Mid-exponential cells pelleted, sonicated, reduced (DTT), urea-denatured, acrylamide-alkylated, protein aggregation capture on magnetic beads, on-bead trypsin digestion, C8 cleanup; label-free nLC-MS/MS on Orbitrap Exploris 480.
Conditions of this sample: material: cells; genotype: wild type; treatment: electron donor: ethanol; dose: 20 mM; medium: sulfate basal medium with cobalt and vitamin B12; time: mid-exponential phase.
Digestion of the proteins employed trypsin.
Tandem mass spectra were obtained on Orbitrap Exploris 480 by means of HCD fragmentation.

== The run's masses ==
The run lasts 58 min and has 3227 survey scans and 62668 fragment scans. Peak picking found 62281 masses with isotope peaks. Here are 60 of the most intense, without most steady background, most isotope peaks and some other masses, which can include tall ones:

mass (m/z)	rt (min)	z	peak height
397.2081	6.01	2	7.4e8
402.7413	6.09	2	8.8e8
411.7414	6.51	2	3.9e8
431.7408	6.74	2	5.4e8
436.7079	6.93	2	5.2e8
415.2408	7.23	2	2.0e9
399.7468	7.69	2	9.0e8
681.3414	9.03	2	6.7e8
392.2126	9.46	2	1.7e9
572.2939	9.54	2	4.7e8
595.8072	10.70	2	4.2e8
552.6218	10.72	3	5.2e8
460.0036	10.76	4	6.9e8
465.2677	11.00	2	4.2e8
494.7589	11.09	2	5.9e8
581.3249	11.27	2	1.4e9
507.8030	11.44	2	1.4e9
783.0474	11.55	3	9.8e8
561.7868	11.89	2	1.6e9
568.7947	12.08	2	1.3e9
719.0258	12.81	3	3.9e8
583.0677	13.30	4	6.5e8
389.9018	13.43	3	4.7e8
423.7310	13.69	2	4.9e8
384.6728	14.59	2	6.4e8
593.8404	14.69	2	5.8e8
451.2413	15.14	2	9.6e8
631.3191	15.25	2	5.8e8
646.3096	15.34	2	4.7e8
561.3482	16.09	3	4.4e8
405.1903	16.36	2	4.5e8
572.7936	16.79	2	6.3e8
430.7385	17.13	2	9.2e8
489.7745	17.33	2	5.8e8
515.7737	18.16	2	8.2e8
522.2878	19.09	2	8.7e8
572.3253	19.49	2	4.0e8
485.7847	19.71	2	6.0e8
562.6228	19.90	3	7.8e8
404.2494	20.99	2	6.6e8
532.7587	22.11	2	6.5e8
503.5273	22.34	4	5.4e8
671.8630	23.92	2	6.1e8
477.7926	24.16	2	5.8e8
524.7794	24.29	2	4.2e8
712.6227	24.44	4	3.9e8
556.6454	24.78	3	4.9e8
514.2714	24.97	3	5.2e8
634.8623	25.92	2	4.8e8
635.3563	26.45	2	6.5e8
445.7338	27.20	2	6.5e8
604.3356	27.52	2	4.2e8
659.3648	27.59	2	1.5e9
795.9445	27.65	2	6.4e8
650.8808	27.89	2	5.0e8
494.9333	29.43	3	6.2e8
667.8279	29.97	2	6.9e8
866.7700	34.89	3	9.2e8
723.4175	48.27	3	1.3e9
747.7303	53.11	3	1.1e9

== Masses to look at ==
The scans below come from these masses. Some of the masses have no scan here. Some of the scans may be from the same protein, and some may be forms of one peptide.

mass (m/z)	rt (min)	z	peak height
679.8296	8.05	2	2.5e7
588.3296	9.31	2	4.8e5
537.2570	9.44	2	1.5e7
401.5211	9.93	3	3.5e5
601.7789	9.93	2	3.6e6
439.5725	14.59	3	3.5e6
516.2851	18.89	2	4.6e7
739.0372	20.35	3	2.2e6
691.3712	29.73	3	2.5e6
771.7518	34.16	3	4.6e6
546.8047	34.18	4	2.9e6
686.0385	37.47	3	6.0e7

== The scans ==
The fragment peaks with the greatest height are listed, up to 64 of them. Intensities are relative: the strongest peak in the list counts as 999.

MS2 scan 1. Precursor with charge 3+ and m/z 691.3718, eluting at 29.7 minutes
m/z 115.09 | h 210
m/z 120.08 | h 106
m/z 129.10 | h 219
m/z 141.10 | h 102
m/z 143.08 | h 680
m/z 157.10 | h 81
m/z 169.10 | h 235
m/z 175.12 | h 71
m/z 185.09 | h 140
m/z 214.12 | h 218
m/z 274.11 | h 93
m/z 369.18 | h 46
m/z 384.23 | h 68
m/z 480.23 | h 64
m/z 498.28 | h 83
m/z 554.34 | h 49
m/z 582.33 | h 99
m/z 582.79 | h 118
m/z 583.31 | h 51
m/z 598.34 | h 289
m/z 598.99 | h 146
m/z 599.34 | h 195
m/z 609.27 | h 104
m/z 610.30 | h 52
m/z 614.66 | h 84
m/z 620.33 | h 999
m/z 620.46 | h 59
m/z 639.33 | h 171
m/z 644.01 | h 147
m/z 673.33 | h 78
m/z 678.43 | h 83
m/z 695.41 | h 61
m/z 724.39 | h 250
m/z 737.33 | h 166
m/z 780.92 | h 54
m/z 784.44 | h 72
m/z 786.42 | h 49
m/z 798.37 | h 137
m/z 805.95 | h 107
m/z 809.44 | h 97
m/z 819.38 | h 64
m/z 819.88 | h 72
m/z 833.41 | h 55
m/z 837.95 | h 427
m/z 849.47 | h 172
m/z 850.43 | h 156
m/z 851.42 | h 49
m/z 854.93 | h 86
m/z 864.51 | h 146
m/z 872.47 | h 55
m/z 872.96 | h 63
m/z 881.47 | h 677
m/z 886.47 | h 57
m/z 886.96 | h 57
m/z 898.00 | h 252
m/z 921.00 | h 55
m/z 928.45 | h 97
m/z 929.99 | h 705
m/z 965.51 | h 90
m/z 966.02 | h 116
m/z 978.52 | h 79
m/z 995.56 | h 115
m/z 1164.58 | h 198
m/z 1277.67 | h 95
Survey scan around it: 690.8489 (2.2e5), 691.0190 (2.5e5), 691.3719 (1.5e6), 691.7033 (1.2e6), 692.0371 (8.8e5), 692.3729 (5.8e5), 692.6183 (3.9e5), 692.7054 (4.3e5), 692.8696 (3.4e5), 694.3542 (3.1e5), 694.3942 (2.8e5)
Top hit: AAAPSGGLGLLGEKLQEAM(+15.99)SR [firm, 99%]
From: 30S ribosomal protein S1 (C3Y92_12240, A0A4P6HRL5, Solidesulfovibrio carbinolicus)
Fragment ions: a2 115.09, internal AP-CO 141.10, b2 143.08, internal PS-CO 157.10, internal AP 169.10, y1 175.12, internal PS 185.09, b3 214.12, y4 480.23, y10++ 582.79, y5 609.27, y18+++ 620.33, y11++ 639.33, y19+++ 644.01, y6-CH4SO 673.33, y13++ 724.39, y6 737.33, y14++ 780.92, y7-CH4SO 786.42, y16-CH4SO++ 805.95, y15++ 809.44, y16++ 837.95, y17-CH4SO++ 849.47, y17-NH3++ 872.96, y17++ 881.47, y18-CH4SO++ 898.00, y18-H2O++ 921.00, y18++ 929.99, y19++ 965.51, y19++ isotope 966.02, y8 978.52, y10 1164.58, y11 1277.67

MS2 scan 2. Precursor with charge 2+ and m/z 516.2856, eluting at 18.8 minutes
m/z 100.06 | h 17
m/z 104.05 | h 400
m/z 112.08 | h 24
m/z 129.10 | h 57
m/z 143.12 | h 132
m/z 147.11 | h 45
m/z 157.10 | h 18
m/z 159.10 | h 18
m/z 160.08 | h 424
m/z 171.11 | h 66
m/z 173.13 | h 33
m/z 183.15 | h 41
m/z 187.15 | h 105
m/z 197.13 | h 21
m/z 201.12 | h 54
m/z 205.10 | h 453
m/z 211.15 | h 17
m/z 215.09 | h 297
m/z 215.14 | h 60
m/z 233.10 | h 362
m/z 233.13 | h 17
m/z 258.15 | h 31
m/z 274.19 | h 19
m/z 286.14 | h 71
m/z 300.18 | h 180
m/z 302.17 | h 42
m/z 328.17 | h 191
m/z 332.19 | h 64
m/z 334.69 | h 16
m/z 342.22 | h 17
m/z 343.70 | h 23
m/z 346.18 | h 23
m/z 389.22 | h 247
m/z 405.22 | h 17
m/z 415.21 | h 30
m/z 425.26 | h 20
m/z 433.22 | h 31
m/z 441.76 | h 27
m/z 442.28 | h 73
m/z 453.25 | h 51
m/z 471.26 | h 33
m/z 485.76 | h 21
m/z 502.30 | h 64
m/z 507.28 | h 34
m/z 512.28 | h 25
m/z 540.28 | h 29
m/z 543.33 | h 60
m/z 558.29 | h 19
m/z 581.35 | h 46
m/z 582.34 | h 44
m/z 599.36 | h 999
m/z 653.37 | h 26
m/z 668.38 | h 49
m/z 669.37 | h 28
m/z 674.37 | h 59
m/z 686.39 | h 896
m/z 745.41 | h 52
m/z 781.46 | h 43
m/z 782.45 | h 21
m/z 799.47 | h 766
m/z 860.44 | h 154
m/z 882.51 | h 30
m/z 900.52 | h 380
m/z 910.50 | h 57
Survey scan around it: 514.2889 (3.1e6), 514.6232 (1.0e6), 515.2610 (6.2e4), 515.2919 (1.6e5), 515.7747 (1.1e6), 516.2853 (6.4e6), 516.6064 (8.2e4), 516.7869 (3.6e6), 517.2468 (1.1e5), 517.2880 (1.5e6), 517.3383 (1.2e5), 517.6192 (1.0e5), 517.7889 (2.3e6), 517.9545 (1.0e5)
Top hit: MTLSPIGGQK [firm, 99%]
From: 30S ribosomal protein S1 (C3Y92_12240, A0A4P6HRL5, Solidesulfovibrio carbinolicus)
Fragment ions: imm(M) 104.05, y1-H2O 129.10, y1 147.11, internal LS-CO 173.13, internal PI-CO 183.15, internal TL-CO 187.15, internal TL-H2O 197.13, internal LS 201.12, a2 205.10, internal PI 211.15, b2-H2O 215.09, internal TL 215.14, b2 233.10, y2-NH3 258.15, y6++ 300.18, internal TLS 302.17, b3-H2O 328.17, y3 332.19, y7-H2O++ 334.69, y7++ 343.70, b3 346.18, y4 389.22, a4 405.22, b4-H2O 415.21, b4 433.22, y9-H2O++ 441.76, internal PIGGQ 453.25, y5 502.30, precursor-H2O++ 507.28, y6 599.36, y7-H2O 668.38, y7 686.39, y8-H2O 781.46, y8-NH3 782.45, y8 799.47, y9-H2O 882.51, y9 900.52
Another precursor seems to contribute: AVDAMTPIGR, 2+, precursor 515.77. Ions: b2 171.11, b3 286.14, y4 442.28, y5 543.33, y6 674.37, y7 745.41, y8 860.44

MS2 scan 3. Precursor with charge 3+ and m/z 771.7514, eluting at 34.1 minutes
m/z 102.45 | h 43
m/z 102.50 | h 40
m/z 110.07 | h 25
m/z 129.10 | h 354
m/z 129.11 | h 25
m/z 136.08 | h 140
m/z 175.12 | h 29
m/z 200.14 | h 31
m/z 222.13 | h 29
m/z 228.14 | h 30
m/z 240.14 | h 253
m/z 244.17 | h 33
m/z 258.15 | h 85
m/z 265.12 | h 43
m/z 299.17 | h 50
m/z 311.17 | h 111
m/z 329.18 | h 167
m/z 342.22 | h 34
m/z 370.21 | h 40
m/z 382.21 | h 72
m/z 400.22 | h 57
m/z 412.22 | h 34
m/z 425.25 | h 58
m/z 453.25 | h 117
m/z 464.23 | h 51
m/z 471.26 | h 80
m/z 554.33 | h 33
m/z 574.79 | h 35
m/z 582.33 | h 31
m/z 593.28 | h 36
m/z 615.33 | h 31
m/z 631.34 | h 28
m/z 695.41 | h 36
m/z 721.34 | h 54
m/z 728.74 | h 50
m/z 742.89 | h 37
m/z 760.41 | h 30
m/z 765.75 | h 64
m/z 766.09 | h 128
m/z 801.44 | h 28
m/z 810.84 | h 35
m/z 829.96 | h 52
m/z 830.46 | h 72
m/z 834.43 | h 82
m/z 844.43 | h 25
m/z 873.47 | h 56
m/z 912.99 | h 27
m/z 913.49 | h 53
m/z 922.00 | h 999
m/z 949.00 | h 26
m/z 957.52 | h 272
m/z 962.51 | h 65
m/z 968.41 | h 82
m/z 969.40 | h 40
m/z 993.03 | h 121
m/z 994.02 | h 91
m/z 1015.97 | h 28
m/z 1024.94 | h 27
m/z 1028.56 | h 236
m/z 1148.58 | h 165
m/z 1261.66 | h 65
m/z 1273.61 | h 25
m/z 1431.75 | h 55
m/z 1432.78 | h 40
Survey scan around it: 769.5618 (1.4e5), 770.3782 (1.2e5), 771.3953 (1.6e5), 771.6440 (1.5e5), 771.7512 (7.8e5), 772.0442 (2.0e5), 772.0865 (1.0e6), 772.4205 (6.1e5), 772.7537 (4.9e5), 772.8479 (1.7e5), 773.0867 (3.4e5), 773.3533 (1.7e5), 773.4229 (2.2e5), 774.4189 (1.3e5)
Top hit: EKAAAPSGGLGLLGEKLQEAMSR [firm, 99%]
From: 30S ribosomal protein S1 (C3Y92_12240, A0A4P6HRL5, Solidesulfovibrio carbinolicus)
Fragment ions: imm(R) 129.11, y1 175.12, internal KA 200.14, internal GGL 228.14, b2-H2O 240.14, b2 258.15, b3-H2O 311.17, b3 329.18, internal KAAA 342.22, b4-H2O 382.21, b4 400.22, internal PSGGL 412.22, b5-H2O 453.25, y4 464.23, b5 471.26, y10++ 574.79, y5 593.28, y11++ 631.34, y6 721.34, y22+++ 728.74, precursor-H2O+++ 765.75, precursor-NH3+++ 766.09, y15++ 801.44, y16++ 829.96, y16++ isotope 830.46, y7 834.43, y17++ 873.47, y18-H2O++ 912.99, y18-NH3++ 913.49, y18++ 922.00, y19-NH3++ 949.00, y19++ 957.52, y8 962.51, y20++ 993.03, y21++ 1028.56, y10 1148.58, y11 1261.66, y13 1431.75

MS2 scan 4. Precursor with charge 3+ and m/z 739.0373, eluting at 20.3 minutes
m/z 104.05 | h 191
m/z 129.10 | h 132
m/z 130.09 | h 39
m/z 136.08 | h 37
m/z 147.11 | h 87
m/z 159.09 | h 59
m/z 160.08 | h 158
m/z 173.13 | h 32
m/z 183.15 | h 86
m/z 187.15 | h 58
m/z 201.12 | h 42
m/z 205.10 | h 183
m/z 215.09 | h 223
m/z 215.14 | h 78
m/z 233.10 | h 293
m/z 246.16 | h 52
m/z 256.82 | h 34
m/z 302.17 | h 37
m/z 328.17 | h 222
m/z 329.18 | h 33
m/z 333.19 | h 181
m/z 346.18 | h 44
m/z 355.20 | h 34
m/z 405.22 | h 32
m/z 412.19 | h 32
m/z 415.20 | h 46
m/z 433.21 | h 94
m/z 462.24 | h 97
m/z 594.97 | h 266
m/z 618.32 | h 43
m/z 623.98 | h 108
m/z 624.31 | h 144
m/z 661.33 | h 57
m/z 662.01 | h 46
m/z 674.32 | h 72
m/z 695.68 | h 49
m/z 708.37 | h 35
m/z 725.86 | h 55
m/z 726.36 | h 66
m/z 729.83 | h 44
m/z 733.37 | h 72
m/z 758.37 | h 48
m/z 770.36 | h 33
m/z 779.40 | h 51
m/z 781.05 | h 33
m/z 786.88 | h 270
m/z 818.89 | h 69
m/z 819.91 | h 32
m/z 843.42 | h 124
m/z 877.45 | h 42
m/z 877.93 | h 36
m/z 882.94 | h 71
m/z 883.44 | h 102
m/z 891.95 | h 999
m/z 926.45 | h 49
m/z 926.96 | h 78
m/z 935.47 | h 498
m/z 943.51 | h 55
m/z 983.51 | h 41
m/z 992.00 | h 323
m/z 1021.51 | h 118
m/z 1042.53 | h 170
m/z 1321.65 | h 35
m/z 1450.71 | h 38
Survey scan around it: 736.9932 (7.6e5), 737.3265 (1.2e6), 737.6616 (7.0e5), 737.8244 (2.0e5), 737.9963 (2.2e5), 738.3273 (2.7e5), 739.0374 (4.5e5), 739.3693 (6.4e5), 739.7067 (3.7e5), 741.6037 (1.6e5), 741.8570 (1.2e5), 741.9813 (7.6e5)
Compared with scan 2, this peptide measures about 1183.53 Da heavier. Shared peaks include that scan's b2, b3, b4 and y1. Moved by the same mass, divided by the ion's charge: that scan's y6++ to 891.95 (y15++ here), y7++ to 935.47 (y16++ here).
Top hit: MTLSPIGGQKERENPDEWK [firm, 99%]
From: 30S ribosomal protein S1 (C3Y92_12240, A0A4P6HRL5, Solidesulfovibrio carbinolicus)
Fragment ions: imm(M) 104.05, y1-H2O 129.10, y1-NH3 130.09, y1 147.11, imm(W) 159.09, internal LS-CO 173.13, internal TL-CO 187.15, internal LS 201.12, a2 205.10, b2-H2O 215.09, internal TL 215.14, b2 233.10, internal TLS 302.17, b3-H2O 328.17, y2 333.19, b3 346.18, b4-H2O 415.20, b4 433.21, y3 462.24, y16+++ 623.98, y16+++ isotope 624.31, y5 674.32, precursor-NH3+++ 733.37, y12++ 758.37, y6-H2O 770.36, y13++ 786.88, y14++ 843.42, b16++ 877.45, y15-H2O++ 882.94, y15-NH3++ 883.44, y15++ 891.95, y16-H2O++ 926.45, y16-NH3++ 926.96, y16++ 935.47, y17-NH3++ 983.51, y17++ 992.00, y18++ 1042.53

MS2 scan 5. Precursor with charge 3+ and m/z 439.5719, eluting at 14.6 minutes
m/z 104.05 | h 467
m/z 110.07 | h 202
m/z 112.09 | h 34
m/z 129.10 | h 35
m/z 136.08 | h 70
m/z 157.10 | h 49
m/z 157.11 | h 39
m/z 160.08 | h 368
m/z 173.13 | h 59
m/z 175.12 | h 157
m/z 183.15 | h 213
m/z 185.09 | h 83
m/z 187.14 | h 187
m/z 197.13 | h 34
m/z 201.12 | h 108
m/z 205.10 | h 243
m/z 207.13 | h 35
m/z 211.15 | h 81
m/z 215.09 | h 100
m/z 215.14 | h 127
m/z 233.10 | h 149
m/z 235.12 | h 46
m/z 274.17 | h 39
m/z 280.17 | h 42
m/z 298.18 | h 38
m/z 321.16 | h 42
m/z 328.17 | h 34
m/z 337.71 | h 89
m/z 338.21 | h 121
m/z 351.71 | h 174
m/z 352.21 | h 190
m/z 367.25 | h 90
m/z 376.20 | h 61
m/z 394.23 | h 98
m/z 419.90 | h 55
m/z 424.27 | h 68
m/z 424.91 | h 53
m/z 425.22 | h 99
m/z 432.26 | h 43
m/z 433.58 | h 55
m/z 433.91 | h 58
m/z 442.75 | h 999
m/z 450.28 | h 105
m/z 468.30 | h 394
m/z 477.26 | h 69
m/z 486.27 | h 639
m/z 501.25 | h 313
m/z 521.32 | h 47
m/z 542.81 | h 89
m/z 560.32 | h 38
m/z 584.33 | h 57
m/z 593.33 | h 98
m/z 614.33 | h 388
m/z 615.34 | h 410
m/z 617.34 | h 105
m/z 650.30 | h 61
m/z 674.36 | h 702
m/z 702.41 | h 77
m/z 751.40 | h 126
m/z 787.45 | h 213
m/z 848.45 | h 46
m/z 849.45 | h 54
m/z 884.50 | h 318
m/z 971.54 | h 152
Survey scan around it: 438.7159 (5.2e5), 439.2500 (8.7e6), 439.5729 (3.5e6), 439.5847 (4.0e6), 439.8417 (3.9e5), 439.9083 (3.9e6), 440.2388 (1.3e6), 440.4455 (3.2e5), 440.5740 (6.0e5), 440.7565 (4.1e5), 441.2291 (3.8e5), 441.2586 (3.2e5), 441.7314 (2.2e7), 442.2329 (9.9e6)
Compared with scan 2, this peptide measures about 285.14 Da heavier. The peaks in common include scan 2's b2. Shifted by that mass: scan 2's y1 to 432.26 (y3 here), y3 to 617.34 (y5 here), y4 to 674.36 (y6 here), y5 to 787.45 (y7 here), y6 to 884.50 (y8 here).
Top hit: MTLSPIGGQKER [good, 90%]
From: 30S ribosomal protein S1 (C3Y92_12240, A0A4P6HRL5, Solidesulfovibrio carbinolicus)
Fragment ions: imm(M) 104.05, imm(R-NH3) 112.09, internal SP-CO 157.10, internal LS-CO 173.13, y1 175.12, internal PI-CO 183.15, internal SP 185.09, internal TL-CO 187.14, internal TL-H2O 197.13, internal LS 201.12, a2 205.10, internal PI 211.15, b2-H2O 215.09, internal TL 215.14, b2 233.10, internal LSP-H2O 280.17, internal LSP 298.18, b3-H2O 328.17, y7++ 394.23, y3 432.26, y8++ 442.75, y9-H2O++ 477.26, y9++ 486.27, y10++ 542.81, y4 560.32, y11-H2O++ 584.33, y11++ 593.33, y5 617.34, y6 674.36, y7 787.45, y8 884.50, y9 971.54
Another precursor seems to contribute: RPLTPHLYYR, 3+, precursor 439.25. Ions: b3 367.25, b4 468.30, y3 501.25, y4 614.33, b6 702.41, y5 751.40, y6 848.45

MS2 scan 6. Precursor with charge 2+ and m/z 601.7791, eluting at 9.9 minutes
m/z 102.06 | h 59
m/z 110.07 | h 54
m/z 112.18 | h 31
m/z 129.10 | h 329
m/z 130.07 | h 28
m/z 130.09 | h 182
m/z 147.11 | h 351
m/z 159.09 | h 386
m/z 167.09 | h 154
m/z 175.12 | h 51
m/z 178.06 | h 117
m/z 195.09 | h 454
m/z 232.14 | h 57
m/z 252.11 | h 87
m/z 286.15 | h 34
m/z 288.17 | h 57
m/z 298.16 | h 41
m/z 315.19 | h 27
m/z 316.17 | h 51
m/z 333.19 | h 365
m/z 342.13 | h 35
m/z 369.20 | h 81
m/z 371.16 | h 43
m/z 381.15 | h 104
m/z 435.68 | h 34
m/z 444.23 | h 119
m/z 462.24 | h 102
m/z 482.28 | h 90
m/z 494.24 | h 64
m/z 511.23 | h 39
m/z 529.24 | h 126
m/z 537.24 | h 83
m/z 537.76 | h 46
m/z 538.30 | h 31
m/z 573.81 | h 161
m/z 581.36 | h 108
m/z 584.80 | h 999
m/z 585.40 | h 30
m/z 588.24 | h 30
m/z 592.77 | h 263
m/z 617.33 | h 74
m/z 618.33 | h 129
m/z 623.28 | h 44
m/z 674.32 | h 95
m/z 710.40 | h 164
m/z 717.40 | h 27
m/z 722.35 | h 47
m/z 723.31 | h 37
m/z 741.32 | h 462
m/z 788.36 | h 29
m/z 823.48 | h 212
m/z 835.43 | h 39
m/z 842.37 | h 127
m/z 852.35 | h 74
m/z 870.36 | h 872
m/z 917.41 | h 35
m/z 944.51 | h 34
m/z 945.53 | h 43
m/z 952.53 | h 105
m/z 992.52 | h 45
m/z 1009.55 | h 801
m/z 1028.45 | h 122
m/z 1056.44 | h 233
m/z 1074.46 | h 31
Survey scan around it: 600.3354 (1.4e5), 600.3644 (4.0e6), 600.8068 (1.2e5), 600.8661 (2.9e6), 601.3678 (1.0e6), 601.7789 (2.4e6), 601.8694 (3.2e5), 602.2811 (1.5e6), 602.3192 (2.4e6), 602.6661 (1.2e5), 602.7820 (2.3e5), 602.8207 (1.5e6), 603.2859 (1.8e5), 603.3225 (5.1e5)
Compared with scan 4, the neutral mass is about 1012.55 Da lighter. Shared peaks include scan 4's y1, y2, y3 and y5. Shifted by that mass, divided by the ion's charge: that scan's b16++ to 371.16 (b6++ here).
Top hit: ERENPDEWK [firm, 99%]
From: 30S ribosomal protein S1 (C3Y92_12240, A0A4P6HRL5, Solidesulfovibrio carbinolicus)
Fragment ions: a1 102.06, y1-H2O 129.10, y1-NH3 130.09, y1 147.11, imm(W) 159.09, b2 286.15, y2-NH3 316.17, y2 333.19, internal PDE 342.13, b6++ 371.16, b7++ 435.68, y3-H2O 444.23, y3 462.24, b4-H2O 511.23, b4 529.24, precursor-H2O++ 592.77, y5 674.32, b6-H2O 723.31, b6 741.32, y6 788.36, a7 842.37, b7-H2O 852.35, b7 870.36, y7 917.41, a8 1028.45, b8 1056.44
Another precursor seems to contribute: GHGELEVIHGR, 2+, precursor 602.32. Ions: y1 175.12, b2 195.09, y2 232.14, b3 252.11, y3 369.20, b4 381.15, y4 482.28, b5 494.24, y5 581.36, b6 623.28, y6 710.40, b7 722.35, y7 823.48, y8 952.53, y9 1009.55

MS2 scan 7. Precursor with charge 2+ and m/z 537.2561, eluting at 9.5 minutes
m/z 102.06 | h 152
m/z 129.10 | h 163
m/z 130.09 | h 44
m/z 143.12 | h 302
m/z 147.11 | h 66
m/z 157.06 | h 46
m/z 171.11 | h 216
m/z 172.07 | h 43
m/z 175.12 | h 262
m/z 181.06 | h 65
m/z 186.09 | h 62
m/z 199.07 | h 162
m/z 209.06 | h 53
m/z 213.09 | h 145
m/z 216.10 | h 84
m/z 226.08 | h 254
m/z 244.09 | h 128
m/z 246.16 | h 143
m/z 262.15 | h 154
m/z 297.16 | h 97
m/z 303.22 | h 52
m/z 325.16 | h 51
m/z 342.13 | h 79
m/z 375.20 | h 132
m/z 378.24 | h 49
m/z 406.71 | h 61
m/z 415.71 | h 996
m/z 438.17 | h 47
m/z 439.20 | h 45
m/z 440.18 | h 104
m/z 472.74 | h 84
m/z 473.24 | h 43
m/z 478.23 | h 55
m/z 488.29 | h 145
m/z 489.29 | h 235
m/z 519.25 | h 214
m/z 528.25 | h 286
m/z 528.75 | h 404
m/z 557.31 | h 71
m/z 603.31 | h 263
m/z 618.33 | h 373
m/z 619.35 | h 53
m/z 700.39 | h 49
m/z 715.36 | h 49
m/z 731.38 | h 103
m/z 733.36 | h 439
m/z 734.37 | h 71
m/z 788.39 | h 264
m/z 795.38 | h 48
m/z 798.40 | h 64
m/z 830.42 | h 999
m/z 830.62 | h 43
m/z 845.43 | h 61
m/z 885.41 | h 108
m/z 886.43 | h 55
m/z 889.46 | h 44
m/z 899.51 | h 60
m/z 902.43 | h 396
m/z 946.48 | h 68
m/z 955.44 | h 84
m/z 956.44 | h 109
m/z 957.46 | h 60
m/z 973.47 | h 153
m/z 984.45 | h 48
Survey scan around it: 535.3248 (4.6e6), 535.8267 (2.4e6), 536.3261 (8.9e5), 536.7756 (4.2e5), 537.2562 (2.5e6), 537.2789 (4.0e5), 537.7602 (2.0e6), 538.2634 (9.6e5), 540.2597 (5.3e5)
Top hit: ENPDEWKR [firm, 99%]
From: 30S ribosomal protein S1 (C3Y92_12240, A0A4P6HRL5, Solidesulfovibrio carbinolicus)
Fragment ions: a1 102.06, y1 175.12, internal PD 213.09, a2 216.10, b2-H2O 226.08, b2 244.09, y2 303.22, internal PDE 342.13, y6-H2O++ 406.71, y6++ 415.71, b4-H2O 438.17, y3 489.29, precursor-H2O++ 528.25, precursor-NH3++ 528.75, y4 618.33, y5-H2O 715.36, y5 733.36, y6 830.42

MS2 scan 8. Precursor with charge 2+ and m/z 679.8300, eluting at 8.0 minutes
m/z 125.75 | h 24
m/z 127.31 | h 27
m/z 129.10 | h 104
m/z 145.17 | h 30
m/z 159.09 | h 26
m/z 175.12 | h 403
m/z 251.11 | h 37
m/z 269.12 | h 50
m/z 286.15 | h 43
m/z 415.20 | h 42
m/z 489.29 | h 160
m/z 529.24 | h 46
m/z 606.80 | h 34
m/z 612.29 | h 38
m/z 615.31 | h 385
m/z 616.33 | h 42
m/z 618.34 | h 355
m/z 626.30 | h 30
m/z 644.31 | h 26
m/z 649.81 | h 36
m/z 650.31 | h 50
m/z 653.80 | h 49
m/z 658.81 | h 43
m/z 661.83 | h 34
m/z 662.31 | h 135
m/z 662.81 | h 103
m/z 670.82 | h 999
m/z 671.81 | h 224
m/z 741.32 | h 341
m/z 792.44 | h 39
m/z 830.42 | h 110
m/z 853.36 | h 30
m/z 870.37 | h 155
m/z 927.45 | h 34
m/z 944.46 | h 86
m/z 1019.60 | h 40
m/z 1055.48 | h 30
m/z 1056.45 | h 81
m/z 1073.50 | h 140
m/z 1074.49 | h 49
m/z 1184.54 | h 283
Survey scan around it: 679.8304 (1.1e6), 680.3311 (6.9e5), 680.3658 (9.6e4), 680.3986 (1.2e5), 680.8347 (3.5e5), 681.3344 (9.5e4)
Compared with scan 6, the neutral mass is about 156.10 Da heavier. Recurring here: that scan's b2, b4, b6, b7 and b8. Shifted by that mass: that scan's y2 to 489.29 (y3 here), y3 to 618.34 (y4 here), y5 to 830.42 (y6 here), y6 to 944.46 (y7 here), y7 to 1073.50 (y8 here).
Top hit: ERENPDEWKR [firm, 99%]
From: 30S ribosomal protein S1 (C3Y92_12240, A0A4P6HRL5, Solidesulfovibrio carbinolicus)
Fragment ions: imm(W) 159.09, y1 175.12, b2-NH3 269.12, b2 286.15, b3 415.20, y3 489.29, b4 529.24, y9-NH3++ 606.80, y9++ 615.31, y4 618.34, b5 626.30, precursor-H2O++ 670.82, b6 741.32, y6 830.42, b7 870.37, y7-NH3 927.45, y7 944.46, b8 1056.45, y8 1073.50, b9 1184.54

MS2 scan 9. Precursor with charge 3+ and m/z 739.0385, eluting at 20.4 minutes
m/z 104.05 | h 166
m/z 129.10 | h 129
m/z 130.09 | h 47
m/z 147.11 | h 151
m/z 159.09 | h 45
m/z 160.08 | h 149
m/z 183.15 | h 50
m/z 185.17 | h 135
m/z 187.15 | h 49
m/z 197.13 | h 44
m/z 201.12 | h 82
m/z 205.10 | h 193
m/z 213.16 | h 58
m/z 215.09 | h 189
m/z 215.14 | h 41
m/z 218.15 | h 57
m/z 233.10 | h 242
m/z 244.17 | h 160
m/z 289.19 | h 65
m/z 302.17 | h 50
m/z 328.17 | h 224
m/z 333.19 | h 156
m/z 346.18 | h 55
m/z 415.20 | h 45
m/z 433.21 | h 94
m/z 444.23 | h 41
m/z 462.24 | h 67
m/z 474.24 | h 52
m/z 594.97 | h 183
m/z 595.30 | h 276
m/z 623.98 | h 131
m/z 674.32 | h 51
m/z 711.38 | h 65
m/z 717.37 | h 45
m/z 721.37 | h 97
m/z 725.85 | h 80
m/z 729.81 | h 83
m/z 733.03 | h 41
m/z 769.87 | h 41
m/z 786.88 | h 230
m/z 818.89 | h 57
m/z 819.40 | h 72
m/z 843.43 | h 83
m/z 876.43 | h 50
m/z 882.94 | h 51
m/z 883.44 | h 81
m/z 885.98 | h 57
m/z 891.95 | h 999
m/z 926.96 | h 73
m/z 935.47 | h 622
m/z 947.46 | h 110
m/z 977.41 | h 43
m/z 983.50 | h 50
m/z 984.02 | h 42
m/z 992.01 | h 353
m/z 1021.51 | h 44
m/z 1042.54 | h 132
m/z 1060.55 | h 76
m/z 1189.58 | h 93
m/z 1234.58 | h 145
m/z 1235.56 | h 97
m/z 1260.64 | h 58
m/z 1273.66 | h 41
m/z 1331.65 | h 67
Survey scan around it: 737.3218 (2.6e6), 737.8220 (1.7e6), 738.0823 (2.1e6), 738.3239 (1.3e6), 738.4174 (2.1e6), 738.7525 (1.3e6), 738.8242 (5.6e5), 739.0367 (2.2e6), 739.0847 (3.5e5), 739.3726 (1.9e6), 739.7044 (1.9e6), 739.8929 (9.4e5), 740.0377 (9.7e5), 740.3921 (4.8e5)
Same precursor as scan 4 and at about the same time. The peaks in common include that scan's y5, y13++, y14++, y15++, y16++, y16+++, y17++ and y18++.
Top hit: MTLSPIGGQKERENPDEWK [firm, 99%]
From: 30S ribosomal protein S1 (C3Y92_12240, A0A4P6HRL5, Solidesulfovibrio carbinolicus)
Fragment ions: imm(M) 104.05, y1-H2O 129.10, y1-NH3 130.09, y1 147.11, imm(W) 159.09, internal TL-CO 187.15, internal TL-H2O 197.13, internal LS 201.12, a2 205.10, b2-H2O 215.09, internal TL 215.14, b2 233.10, internal TLS 302.17, b3-H2O 328.17, y2 333.19, b3 346.18, b4-H2O 415.20, b4 433.21, y3-H2O 444.23, y3 462.24, y16+++ 623.98, y5 674.32, precursor-H2O+++ 733.03, y13++ 786.88, y14++ 843.43, y15-H2O++ 882.94, y15-NH3++ 883.44, y15++ 891.95, y16-NH3++ 926.96, y16++ 935.47, y17++ 992.01, y18++ 1042.54

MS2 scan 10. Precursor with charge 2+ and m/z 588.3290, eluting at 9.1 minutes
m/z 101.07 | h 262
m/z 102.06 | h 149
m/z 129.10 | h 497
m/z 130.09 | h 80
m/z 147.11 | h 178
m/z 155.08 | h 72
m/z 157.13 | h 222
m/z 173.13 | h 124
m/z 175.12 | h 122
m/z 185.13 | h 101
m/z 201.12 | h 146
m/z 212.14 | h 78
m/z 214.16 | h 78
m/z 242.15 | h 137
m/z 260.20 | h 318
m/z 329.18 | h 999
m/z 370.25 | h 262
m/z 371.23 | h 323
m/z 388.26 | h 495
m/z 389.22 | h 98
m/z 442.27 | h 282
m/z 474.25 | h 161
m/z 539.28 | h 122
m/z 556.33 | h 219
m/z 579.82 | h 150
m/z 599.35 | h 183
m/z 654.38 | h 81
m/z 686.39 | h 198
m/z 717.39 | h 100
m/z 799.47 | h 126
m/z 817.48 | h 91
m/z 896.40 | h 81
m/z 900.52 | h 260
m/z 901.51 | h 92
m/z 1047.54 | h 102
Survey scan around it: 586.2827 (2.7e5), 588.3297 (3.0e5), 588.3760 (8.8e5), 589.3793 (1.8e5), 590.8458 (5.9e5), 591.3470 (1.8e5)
Against scan 2, this peptide measures about 144.09 Da heavier. Recurring here: scan 2's y1, y4, y6, y7, y8 and y9.
Top hit: KM(+15.99)TLSPIGGQK [firm, 99%]
From: 30S ribosomal protein S1 (C3Y92_12240, A0A4P6HRL5, Solidesulfovibrio carbinolicus)
Fragment ions: imm(Q) 101.07, y1-H2O 129.10, y1-NH3 130.09, y1 147.11, y4 389.22, precursor-CH4SO++ 556.33, precursor-NH3++ 579.82, y6 599.35, y7 686.39, y8 799.47, y9 900.52, y10 1047.54

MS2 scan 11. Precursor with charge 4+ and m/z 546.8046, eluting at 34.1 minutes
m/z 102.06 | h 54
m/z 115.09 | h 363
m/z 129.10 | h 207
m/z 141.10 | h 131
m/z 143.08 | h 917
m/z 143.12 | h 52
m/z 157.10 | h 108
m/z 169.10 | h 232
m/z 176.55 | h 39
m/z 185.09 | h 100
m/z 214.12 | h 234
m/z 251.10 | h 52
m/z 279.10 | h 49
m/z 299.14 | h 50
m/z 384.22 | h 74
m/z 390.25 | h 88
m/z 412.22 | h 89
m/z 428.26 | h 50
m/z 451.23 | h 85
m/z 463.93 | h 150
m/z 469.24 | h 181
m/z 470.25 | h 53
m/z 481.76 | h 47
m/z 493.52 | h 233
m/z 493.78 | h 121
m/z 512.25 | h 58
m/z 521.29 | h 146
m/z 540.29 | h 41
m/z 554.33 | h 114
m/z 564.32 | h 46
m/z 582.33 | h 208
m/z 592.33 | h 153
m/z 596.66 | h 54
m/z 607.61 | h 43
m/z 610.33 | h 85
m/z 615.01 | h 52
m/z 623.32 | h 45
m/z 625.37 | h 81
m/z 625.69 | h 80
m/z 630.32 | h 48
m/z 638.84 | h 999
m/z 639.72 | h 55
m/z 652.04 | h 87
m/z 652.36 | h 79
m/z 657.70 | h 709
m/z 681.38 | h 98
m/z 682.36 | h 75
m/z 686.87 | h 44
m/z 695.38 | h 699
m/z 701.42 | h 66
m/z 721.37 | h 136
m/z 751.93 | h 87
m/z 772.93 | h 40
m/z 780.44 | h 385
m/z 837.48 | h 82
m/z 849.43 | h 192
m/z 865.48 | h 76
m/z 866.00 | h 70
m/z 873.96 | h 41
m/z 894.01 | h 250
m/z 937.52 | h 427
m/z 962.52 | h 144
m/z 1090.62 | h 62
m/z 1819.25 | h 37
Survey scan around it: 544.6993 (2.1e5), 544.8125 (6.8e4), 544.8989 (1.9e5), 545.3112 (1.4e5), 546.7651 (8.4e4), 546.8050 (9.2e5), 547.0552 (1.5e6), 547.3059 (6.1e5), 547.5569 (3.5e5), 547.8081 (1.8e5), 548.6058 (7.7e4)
Compared with scan 1, this peptide measures about 112.10 Da heavier. Shared peaks include that scan's b2 and b3. Shifted by that mass, divided by the ion's charge: that scan's y4 to 592.33 (y5 here), y5 to 721.37 (y6 here), y6 to 849.43 (y7 here), y8 to 1090.62 (y9 here), y10++ to 638.84 (y11++ here).
Top hit: AAAPSGGLGLLGEKLQEAMSRK [firm, 99%]
From: 30S ribosomal protein S1 (C3Y92_12240, A0A4P6HRL5, Solidesulfovibrio carbinolicus)
Fragment ions: imm(E) 102.06, a2 115.09, y1-H2O 129.10, internal AP-CO 141.10, b2 143.08, internal PS-CO 157.10, internal AP 169.10, internal PS 185.09, b3 214.12, internal PSGG 299.14, y3 390.25, internal PSGGL 412.22, internal LGEK 428.26, y12+++ 463.93, internal PSGGLG 469.24, y8++ 481.76, y19++++ 493.52, y19++++ isotope 493.78, b7 512.25, y4 521.29, y5 592.33, y10++ 610.33, y11-NH3++ 630.32, y11++ 638.84, y19+++ 657.70, y20+++ 681.38, b9 682.36, y12-NH3++ 686.87, y12++ 695.38, y6 721.37, y13++ 751.93, y14++ 780.44, y7 849.43, y16++ 865.48, y17++ 894.01, y18++ 937.52, y8 962.52, y9 1090.62

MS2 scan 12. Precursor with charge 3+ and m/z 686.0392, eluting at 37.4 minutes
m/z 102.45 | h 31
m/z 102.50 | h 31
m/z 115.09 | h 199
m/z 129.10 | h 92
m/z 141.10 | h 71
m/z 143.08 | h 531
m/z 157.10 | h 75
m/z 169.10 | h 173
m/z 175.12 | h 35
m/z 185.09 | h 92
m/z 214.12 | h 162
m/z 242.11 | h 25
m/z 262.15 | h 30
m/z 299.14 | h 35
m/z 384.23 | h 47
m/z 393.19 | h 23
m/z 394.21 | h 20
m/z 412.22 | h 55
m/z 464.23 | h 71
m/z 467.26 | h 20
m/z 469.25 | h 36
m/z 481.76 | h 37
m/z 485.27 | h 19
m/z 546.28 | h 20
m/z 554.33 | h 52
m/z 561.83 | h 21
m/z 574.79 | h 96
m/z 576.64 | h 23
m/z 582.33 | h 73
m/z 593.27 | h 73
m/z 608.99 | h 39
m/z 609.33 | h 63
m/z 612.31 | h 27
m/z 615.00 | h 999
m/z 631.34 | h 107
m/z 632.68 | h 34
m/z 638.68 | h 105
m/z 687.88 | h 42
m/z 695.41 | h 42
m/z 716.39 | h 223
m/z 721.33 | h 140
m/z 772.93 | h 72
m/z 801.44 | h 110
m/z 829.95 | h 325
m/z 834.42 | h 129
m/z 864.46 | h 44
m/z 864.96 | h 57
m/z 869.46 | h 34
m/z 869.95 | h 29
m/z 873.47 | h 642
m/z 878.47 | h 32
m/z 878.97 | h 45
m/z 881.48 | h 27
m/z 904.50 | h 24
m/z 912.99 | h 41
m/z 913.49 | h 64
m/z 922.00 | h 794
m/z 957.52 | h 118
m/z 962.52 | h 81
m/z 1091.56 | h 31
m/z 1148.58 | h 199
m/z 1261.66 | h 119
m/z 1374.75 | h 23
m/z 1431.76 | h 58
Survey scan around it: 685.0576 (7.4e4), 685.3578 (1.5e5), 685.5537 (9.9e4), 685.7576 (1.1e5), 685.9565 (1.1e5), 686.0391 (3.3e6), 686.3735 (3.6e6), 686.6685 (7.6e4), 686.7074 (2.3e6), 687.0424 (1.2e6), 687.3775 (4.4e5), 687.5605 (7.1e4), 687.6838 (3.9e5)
Compared with scan 1, the neutral mass is about 16.00 Da lighter. Recurring here: that scan's b2, b3 and y1. Shifted by that mass: scan 1's y4 to 464.23, y5 to 593.27, y6 to 721.33, y8 to 962.52, y10 to 1148.58.
Top hit: AAAPSGGLGLLGEKLQEAMSR [firm, 99%]
From: 30S ribosomal protein S1 (C3Y92_12240, A0A4P6HRL5, Solidesulfovibrio carbinolicus)
Fragment ions: a2 115.09, internal AP-CO 141.10, b2 143.08, internal PS-CO 157.10, internal AP 169.10, y1 175.12, internal PS 185.09, b3 214.12, internal PSG 242.11, y2 262.15, internal PSGG 299.14, y3 393.19, internal PSGGL 412.22, y4 464.23, internal PSGGLG 469.25, y8++ 481.76, y9++ 546.28, y10++ 574.79, y5 593.27, y18+++ 615.00, y11++ 631.34, y19+++ 638.68, y12++ 687.88, y13++ 716.39, y6 721.33, y14++ 772.93, y15++ 801.44, y16++ 829.95, y7 834.42, y17-H2O++ 864.46, y17-NH3++ 864.96, y17++ 873.47, y18-H2O++ 912.99, y18-NH3++ 913.49, y18++ 922.00, y19++ 957.52, y8 962.52, y9 1091.56, y10 1148.58, y11 1261.66, y12 1374.75, y13 1431.76

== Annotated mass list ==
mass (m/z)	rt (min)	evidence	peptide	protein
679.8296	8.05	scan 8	ERENPDEWKR	30S ribosomal protein S1 (A0A4P6HRL5)
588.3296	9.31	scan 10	KM(+15.99)TLSPIGGQK	30S ribosomal protein S1 (A0A4P6HRL5)
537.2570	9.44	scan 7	ENPDEWKR	30S ribosomal protein S1 (A0A4P6HRL5)
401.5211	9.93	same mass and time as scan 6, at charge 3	ERENPDEWK	30S ribosomal protein S1 (A0A4P6HRL5)
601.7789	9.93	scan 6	ERENPDEWK	30S ribosomal protein S1 (A0A4P6HRL5)
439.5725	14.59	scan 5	MTLSPIGGQKER	30S ribosomal protein S1 (A0A4P6HRL5)
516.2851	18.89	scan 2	MTLSPIGGQK	30S ribosomal protein S1 (A0A4P6HRL5)
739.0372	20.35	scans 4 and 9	MTLSPIGGQKERENPDEWK	30S ribosomal protein S1 (A0A4P6HRL5)
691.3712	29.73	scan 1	AAAPSGGLGLLGEKLQEAM(+15.99)SR	30S ribosomal protein S1 (A0A4P6HRL5)
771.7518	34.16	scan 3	EKAAAPSGGLGLLGEKLQEAMSR	30S ribosomal protein S1 (A0A4P6HRL5)
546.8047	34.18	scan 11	AAAPSGGLGLLGEKLQEAMSRK	30S ribosomal protein S1 (A0A4P6HRL5)
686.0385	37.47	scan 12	AAAPSGGLGLLGEKLQEAMSR	30S ribosomal protein S1 (A0A4P6HRL5)

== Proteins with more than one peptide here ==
- Scans 1, 2, 3, 4, 5, 6, 7, 8, 9, 10, 11 and 12: 10 peptides of 30S ribosomal protein S1 (C3Y92_12240, A0A4P6HRL5, Solidesulfovibrio carbinolicus). These scans cover residues 442-462 and 467-490 of its 492 residues.